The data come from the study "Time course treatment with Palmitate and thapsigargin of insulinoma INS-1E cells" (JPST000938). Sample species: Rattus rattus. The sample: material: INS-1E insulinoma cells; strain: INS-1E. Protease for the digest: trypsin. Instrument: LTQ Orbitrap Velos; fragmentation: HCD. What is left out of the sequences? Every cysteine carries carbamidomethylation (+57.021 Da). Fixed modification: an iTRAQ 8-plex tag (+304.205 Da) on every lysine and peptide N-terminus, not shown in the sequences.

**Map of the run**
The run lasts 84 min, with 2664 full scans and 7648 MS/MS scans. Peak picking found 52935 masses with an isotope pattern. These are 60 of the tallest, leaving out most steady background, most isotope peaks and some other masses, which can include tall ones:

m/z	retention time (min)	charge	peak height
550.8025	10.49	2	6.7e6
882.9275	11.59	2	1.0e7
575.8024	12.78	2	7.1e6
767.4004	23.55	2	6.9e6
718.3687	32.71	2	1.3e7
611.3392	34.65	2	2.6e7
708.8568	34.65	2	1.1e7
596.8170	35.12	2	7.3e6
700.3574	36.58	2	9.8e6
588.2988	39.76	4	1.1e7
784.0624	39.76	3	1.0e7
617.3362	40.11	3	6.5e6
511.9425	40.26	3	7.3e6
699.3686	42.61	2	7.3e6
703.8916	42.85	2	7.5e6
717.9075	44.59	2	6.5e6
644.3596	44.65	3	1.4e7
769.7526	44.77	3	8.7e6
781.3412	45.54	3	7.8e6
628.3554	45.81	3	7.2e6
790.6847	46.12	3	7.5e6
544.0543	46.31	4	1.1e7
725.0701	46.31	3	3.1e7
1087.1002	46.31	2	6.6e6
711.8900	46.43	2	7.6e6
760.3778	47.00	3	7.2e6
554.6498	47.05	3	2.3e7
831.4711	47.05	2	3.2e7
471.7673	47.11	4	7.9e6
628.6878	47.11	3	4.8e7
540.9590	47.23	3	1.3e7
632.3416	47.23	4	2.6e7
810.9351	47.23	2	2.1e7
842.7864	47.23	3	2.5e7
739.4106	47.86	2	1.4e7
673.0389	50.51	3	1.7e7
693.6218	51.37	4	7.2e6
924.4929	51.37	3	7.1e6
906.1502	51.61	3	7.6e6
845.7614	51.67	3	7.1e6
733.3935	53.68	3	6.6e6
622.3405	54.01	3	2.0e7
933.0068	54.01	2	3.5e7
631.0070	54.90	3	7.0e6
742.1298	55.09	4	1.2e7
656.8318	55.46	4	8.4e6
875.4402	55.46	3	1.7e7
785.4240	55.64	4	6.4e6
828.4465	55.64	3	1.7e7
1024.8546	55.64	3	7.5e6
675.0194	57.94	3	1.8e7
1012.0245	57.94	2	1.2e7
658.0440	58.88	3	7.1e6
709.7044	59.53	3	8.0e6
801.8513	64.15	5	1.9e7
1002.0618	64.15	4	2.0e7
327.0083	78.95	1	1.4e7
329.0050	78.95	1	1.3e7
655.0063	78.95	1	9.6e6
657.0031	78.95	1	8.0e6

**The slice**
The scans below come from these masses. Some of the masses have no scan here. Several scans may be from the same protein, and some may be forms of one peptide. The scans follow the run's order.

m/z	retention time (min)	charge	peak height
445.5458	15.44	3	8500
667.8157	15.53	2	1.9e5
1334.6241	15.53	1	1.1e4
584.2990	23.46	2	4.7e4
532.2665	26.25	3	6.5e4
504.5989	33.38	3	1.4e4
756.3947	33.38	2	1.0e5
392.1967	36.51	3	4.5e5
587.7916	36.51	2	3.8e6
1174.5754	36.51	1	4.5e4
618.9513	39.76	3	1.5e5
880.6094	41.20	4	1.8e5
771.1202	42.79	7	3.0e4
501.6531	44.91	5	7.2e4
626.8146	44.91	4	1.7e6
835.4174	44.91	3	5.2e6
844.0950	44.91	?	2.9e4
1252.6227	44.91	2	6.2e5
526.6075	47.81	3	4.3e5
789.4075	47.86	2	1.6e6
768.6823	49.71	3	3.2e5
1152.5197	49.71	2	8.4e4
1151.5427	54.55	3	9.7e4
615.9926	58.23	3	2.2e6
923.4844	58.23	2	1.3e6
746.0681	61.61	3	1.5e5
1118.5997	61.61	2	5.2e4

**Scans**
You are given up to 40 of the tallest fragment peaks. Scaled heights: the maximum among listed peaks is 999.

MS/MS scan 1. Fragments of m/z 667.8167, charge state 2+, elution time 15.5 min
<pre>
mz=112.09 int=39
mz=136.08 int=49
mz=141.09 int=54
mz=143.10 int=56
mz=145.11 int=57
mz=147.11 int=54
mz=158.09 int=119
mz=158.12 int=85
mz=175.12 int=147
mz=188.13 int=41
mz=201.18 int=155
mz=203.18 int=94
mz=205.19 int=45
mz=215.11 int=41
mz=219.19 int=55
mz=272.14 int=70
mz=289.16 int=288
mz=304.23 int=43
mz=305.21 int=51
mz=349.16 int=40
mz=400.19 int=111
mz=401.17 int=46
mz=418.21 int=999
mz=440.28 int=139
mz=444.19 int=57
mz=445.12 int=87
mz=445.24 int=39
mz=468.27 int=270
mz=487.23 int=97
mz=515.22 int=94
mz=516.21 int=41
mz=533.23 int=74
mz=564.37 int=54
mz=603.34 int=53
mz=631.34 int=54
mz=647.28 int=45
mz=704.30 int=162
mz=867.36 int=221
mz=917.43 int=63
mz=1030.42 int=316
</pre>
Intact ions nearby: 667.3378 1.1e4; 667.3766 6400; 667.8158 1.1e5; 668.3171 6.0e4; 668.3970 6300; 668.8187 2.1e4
Rank 1: YYGGGN[Deamidated]EGGR
Assignment confidence: 99%
Protein: Heterogeneous nuclear ribonucleoprotein L (Hnrnpl, F1LQ48, Rattus norvegicus)
Fragment annotation:
  112.09 immonium R-17
  136.08 immonium Y
  158.09 y1-17
  175.12 y1
  215.11 y2-17
  272.14 y3-17
  289.16 y3
  305.21 intact tag
  400.19 y4-18
  401.17 y4-17
  418.21 y4
  440.28 a1
  468.27 b1
  515.22 y5-18
  516.21 y5-17
  533.23 y5
  603.34 a2
  631.34 b2
  647.28 y7
  704.30 y8
  867.36 y9
  917.43 b6

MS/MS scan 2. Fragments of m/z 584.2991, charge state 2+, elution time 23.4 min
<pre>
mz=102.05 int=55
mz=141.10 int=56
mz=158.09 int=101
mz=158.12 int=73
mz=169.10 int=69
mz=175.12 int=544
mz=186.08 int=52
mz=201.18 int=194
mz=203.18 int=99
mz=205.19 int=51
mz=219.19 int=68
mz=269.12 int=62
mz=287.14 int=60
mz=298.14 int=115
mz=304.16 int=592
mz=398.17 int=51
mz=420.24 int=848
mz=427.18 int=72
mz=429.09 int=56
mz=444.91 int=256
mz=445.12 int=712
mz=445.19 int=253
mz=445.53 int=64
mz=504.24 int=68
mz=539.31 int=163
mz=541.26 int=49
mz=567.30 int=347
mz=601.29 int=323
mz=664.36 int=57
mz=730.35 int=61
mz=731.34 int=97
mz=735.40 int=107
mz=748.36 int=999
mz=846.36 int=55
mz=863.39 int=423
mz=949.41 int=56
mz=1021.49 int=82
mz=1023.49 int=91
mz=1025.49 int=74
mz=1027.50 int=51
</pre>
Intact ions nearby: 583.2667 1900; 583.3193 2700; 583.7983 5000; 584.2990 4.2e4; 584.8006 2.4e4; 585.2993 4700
Rank 1: DFPAEER
Assignment confidence: 99%
Protein: phosphatidate phosphatase (Lpin3, A0A8I6AUU1, Rattus norvegicus)
Fragment annotation:
  102.05 immonium E
  141.10 int(PA-28)
  158.09 y1-17
  169.10 int(PA)
  175.12 y1
  287.14 y2-17
  298.14 int(PAE)
  304.16 y2
  420.24 b1
  427.18 int(PAEE)
  504.24 y4
  539.31 a2
  567.30 b2
  601.29 y5
  664.36 b3
  730.35 y6-18
  731.34 y6-17
  735.40 b4
  748.36 y6

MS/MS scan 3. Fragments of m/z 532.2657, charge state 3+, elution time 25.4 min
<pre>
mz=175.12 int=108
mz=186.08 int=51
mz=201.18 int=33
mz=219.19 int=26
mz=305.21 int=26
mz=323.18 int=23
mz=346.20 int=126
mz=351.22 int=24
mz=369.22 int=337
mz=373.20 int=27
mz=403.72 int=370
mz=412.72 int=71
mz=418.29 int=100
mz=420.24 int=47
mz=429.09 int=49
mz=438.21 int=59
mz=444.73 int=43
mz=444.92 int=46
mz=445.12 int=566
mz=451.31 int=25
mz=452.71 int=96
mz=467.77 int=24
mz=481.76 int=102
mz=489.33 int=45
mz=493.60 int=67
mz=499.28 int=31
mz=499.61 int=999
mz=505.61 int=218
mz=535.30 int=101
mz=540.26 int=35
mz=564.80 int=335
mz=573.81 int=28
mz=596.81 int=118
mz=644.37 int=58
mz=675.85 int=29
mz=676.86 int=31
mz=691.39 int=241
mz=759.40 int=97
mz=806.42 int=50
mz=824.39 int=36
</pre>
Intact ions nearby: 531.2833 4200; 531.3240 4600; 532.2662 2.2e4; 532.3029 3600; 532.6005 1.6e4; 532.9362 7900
Rank 1: unassigned

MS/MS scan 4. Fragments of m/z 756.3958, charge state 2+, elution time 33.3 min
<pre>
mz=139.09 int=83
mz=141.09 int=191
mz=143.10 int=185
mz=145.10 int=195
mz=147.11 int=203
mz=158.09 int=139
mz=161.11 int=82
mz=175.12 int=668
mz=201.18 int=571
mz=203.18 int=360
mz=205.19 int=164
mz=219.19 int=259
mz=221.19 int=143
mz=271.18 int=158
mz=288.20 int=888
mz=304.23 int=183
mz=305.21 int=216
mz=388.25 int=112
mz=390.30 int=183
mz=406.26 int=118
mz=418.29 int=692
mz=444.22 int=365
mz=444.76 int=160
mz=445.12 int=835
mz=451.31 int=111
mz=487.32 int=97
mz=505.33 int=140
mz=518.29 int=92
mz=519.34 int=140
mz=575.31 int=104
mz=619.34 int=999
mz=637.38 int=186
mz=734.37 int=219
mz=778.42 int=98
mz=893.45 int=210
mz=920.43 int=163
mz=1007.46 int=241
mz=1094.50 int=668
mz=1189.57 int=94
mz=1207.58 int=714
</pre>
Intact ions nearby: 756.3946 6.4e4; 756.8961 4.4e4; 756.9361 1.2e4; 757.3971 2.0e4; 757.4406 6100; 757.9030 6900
Rank 1: LSSGEDTTELR
Assignment confidence: 99%
Protein: RNA binding motif protein 27 (Rbm27, A0ABK0L4J7, Rattus norvegicus)
Fragment annotation:
  158.09 y1-17
  175.12 y1
  271.18 y2-17
  288.20 y2
  305.21 intact tag
  390.30 a1
  418.29 b1
  487.32 b2-18
  505.33 b2
  518.29 y4
  619.34 y5
  734.37 y6
  778.42 b5
  893.45 b6
  920.43 y8
  1007.46 y9
  1094.50 y10

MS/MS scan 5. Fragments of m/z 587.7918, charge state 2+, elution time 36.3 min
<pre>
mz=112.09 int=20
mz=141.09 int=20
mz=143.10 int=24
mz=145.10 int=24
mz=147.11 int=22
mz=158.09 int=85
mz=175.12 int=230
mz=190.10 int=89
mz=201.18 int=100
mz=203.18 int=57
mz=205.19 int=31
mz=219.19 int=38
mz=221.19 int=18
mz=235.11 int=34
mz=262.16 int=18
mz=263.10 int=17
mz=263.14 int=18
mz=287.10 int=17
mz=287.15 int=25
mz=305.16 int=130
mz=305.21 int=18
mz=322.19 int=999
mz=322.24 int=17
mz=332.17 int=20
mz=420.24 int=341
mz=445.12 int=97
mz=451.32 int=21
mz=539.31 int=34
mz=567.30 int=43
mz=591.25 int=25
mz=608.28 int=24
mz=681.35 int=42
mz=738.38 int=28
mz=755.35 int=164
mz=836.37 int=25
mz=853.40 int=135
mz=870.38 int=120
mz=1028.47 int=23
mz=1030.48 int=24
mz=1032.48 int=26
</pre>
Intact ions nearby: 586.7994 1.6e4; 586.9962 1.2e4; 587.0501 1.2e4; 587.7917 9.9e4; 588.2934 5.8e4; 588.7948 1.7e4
Rank 1: DFNGDFR
Assignment confidence: 99%
Protein: Protein transport protein SEC23 (Sec23b, A0A8I5ZKS5, Rattus norvegicus)
Fragment annotation:
  112.09 immonium R-17
  158.09 y1-17
  175.12 y1
  235.11 int(DF-28)
  263.10 int(DF)
  287.10 int(NGD)
  305.16 y2-17
  305.21 intact tag
  322.19 y2
  420.24 b1
  539.31 a2
  567.30 b2
  591.25 y5-17
  608.28 y5
  681.35 b3
  755.35 y6
  836.37 b5-17
  853.40 b5

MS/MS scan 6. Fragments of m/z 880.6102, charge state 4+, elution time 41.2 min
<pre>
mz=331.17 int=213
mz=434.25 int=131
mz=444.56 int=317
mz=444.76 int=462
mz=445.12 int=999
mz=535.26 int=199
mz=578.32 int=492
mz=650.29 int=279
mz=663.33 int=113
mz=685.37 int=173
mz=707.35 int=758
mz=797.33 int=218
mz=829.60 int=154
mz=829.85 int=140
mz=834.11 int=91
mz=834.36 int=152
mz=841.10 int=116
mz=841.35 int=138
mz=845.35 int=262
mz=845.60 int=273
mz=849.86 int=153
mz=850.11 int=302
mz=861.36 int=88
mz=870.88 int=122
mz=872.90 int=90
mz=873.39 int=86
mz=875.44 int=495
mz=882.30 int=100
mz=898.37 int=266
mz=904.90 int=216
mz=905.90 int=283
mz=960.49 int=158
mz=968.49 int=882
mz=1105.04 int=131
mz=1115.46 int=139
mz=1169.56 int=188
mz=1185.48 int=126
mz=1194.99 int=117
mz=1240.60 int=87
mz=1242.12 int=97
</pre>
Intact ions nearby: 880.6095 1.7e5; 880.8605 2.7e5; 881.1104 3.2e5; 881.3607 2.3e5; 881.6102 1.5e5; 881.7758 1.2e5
Rank 1: none found

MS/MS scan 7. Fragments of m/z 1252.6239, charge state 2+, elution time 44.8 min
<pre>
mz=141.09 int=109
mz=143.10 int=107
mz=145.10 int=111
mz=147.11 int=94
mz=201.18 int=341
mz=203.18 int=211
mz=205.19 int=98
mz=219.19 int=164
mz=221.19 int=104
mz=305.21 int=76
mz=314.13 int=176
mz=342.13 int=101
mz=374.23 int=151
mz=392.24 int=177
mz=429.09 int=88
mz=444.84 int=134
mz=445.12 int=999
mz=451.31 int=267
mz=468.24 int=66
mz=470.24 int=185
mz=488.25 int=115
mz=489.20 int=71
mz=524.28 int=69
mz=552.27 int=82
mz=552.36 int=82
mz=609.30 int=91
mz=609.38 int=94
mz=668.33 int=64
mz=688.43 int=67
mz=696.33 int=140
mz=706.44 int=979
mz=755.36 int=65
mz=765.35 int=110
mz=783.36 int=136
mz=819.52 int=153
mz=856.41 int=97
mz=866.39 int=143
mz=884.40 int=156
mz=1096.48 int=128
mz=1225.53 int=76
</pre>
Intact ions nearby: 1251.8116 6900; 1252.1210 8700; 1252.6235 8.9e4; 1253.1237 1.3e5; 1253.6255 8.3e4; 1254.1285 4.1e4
Rank 1: SCGSSTPDEFPTDIPGTK
Assignment confidence: 99%
Protein: Eukaryotic translation initiation factor 2 subunit 3, X-linked (Eif2s3, P81795, Rattus norvegicus)
Fragment annotation:
  305.21 intact tag
  314.13 int(TPD)
  342.13 int(PDE)
  392.24 b1
  451.31 y1
  489.20 int(PDEF)
  524.28 a2
  552.27 b2
  552.36 y2
  609.30 b3
  609.38 y3
  668.33 a4
  688.43 y4-18
  696.33 b4
  706.44 y4
  755.36 a5
  765.35 b5-18
  783.36 b5
  819.52 y5
  856.41 a6
  866.39 b6-18
  884.40 b6
  1096.48 b8
  1225.53 b9

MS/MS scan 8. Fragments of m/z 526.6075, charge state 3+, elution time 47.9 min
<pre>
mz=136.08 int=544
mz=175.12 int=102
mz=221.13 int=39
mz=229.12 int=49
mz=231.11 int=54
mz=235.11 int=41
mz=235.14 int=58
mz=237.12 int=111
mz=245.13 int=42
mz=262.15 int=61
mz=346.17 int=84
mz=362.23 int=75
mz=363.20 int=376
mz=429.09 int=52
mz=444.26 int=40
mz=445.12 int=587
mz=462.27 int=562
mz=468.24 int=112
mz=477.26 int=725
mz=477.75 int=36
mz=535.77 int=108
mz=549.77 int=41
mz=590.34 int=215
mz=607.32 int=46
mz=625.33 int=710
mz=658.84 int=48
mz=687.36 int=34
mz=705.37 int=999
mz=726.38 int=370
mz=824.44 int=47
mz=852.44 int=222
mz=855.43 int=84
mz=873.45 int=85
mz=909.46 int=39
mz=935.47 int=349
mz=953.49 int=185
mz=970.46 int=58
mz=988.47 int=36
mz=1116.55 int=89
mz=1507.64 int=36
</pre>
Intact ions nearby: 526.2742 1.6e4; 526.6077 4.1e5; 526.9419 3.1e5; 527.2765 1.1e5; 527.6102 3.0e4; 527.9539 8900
Rank 1: GDLDFTYVTSR
Assignment confidence: 99%
Protein: Auxilin (Dnajc6, A0A8I6AMT9, Rattus norvegicus)
Fragment annotation:
  136.08 immonium Y
  175.12 y1
  229.12 int(DL)
  245.13 y2-17
  262.15 y2
  346.17 y3-17
  362.23 b1
  363.20 y3
  444.26 y4-18
  462.27 y4
  477.26 b2
  590.34 b3
  607.32 y5-18
  625.33 y5
  687.36 b4-18
  705.37 b4
  726.38 y6
  824.44 a5
  852.44 b5
  855.43 y7-18
  873.45 y7
  935.47 b6-18
  953.49 b6
  970.46 y8-18
  988.47 y8
  1116.55 b7

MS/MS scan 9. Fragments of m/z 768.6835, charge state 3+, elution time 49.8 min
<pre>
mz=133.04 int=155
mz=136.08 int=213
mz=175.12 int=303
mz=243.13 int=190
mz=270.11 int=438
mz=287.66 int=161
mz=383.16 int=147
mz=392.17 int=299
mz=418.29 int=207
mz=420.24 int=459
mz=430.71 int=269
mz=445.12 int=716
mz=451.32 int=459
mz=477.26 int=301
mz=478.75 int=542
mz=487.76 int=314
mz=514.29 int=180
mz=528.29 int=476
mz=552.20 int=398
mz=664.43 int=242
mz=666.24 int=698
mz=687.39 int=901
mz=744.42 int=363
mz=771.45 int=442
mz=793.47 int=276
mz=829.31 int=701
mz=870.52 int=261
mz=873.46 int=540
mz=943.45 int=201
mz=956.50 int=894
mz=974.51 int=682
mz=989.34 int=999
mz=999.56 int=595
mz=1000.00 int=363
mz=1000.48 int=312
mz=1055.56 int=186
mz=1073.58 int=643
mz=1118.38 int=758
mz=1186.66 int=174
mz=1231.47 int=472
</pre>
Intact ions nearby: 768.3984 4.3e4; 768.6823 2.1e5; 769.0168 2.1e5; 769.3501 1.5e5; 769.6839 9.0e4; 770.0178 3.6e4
Rank 1: DGPLGETVLECYNCGCR
Assignment confidence: 99%
Protein: Regulator of nonsense transcripts 1 (Upf1, A0A0U1RS25, Rattus norvegicus)
Fragment annotation:
  133.04 immonium C(cam)
  136.08 immonium Y
  175.12 y1
  243.13 int(LE)
  392.17 y3
  420.24 b1
  477.26 b2
  552.20 y4
  666.24 y5
  687.39 b4
  744.42 b5
  829.31 y6
  873.46 b6
  956.50 b7-18
  974.51 b7
  989.34 y7
  1055.56 b8-18
  1073.58 b8
  1118.38 y8
  1186.66 b9
  1231.47 y9

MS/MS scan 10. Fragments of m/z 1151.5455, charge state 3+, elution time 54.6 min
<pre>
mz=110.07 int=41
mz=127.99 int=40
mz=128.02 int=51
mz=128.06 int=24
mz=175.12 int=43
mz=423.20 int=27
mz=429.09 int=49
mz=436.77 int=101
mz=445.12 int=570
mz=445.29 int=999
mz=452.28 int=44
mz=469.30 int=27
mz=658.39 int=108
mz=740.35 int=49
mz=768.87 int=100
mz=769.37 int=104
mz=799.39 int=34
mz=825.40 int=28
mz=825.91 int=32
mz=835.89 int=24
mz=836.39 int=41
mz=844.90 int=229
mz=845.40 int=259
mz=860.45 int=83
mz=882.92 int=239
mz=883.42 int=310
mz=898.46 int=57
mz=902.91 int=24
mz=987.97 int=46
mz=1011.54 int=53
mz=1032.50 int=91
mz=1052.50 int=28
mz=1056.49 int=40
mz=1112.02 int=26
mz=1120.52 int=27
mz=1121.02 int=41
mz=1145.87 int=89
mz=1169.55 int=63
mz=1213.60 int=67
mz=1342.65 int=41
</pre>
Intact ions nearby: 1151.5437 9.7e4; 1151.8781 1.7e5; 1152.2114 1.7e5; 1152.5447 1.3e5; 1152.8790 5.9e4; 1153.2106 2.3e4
Rank 1: unidentified

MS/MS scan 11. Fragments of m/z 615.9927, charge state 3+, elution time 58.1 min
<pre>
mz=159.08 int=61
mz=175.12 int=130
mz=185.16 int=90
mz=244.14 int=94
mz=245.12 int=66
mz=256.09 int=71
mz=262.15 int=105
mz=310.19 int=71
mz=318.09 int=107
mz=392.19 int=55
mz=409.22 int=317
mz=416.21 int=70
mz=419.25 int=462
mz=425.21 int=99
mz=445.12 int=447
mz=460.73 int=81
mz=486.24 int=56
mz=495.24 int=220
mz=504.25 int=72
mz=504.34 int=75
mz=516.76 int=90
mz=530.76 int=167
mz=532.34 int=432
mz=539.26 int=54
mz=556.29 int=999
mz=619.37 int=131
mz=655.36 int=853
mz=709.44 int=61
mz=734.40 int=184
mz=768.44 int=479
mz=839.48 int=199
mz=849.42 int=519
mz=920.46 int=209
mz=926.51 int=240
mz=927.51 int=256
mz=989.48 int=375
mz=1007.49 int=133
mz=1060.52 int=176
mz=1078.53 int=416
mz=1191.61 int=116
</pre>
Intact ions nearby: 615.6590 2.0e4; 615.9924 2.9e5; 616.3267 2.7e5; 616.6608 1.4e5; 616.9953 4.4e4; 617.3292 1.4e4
Rank 1: NLSDDASALVFFSR
Assignment confidence: 99%
Protein: Alpha-N-acetylgalactosaminidase (Naga, Q66H12, Rattus norvegicus)
Fragment annotation:
  159.08 int(AS)
  175.12 y1
  244.14 y2-18
  245.12 y2-17
  262.15 y2
  318.09 int(SDD)
  392.19 y3-17
  409.22 y3
  419.25 b1
  504.34 a2
  532.34 b2
  539.26 y4-17
  556.29 y4
  619.37 b3
  655.36 y5
  734.40 b4
  768.44 y6
  839.48 y7
  849.42 b5
  920.46 b6
  926.51 y8
  927.51 y8 isotope
  989.48 b7-18
  1007.49 b7
  1060.52 b8-18
  1078.53 b8
  1191.61 b9

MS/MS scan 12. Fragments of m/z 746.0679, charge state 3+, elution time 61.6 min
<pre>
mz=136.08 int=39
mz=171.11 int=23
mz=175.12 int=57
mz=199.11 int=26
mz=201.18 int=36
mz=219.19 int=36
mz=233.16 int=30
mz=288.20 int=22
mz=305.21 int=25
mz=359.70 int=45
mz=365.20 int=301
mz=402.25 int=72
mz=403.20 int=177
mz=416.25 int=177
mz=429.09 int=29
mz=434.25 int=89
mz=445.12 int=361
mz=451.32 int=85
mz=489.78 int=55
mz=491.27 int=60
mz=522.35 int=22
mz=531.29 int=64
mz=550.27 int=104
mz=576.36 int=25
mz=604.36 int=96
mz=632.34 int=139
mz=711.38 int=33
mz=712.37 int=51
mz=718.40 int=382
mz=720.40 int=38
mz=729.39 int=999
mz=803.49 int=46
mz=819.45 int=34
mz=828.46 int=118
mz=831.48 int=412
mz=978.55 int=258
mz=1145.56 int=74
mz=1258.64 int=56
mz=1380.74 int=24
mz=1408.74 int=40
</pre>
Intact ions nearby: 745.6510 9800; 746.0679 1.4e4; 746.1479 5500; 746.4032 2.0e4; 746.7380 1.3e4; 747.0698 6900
Rank 1: EGINIFLD[Dehydrated]GYVPTENLR
Assignment confidence: 85%
Protein: ATP-binding cassette sub-family E member 1 (Abce1, A6IYH8, Rattus norvegicus)
Fragment annotation:
  136.08 immonium Y
  171.11 int(GI)
  175.12 y1
  199.11 int(PT)
  288.20 y2
  305.21 intact tag
  365.20 y6^2
  402.25 y3
  434.25 b1
  491.27 b2
  531.29 y4
  576.36 a3
  604.36 b3
  632.34 y5
  711.38 y6-18
  712.37 y6-17
  718.40 b4
  729.39 y6
  803.49 a5
  828.46 y7
  831.48 b5
  978.55 b6
  1145.56 y10
  1258.64 y11
  1380.74 a10
  1408.74 b10

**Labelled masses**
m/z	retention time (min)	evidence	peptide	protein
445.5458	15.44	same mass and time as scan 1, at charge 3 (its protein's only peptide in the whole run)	YYGGGN[Deamidated]EGGR	Hnrnpl (rests on one peptide)
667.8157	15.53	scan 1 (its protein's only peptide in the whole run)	YYGGGN[Deamidated]EGGR	Hnrnpl (rests on one peptide)
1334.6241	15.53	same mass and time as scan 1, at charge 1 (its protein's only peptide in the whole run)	YYGGGN[Deamidated]EGGR	Hnrnpl (rests on one peptide)
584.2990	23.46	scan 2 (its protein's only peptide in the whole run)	DFPAEER	Lpin3 (rests on one peptide)
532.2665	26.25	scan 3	unlabelled	-
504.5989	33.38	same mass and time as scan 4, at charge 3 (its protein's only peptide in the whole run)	LSSGEDTTELR	Rbm27 (rests on one peptide)
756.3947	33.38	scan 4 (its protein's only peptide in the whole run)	LSSGEDTTELR	Rbm27 (rests on one peptide)
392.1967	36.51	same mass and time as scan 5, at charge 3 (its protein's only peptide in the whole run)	DFNGDFR	Sec23b (rests on one peptide)
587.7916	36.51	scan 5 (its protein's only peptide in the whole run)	DFNGDFR	Sec23b (rests on one peptide)
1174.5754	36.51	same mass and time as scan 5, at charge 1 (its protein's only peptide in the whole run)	DFNGDFR	Sec23b (rests on one peptide)
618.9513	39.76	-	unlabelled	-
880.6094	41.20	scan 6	unlabelled	-
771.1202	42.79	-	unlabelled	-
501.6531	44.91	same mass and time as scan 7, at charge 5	SCGSSTPDEFPTDIPGTK	Eif2s3
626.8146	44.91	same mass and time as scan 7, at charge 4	SCGSSTPDEFPTDIPGTK	Eif2s3
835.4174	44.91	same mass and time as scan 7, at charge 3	SCGSSTPDEFPTDIPGTK	Eif2s3
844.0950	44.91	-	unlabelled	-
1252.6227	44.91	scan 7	SCGSSTPDEFPTDIPGTK	Eif2s3
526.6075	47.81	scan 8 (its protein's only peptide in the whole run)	GDLDFTYVTSR	Dnajc6 (rests on one peptide)
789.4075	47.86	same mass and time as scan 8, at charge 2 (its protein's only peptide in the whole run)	GDLDFTYVTSR	Dnajc6 (rests on one peptide)
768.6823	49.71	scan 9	DGPLGETVLECYNCGCR	Upf1
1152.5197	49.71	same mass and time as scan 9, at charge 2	DGPLGETVLECYNCGCR	Upf1
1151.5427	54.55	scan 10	unlabelled	-
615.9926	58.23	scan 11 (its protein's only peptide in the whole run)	NLSDDASALVFFSR	Naga (rests on one peptide)
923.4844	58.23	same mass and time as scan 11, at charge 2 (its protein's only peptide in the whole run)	NLSDDASALVFFSR	Naga (rests on one peptide)
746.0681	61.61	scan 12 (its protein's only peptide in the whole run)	EGINIFLD[Dehydrated]GYVPTENLR	Abce1 (rests on one peptide)
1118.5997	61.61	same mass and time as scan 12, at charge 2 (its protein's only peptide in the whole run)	EGINIFLD[Dehydrated]GYVPTENLR	Abce1 (rests on one peptide)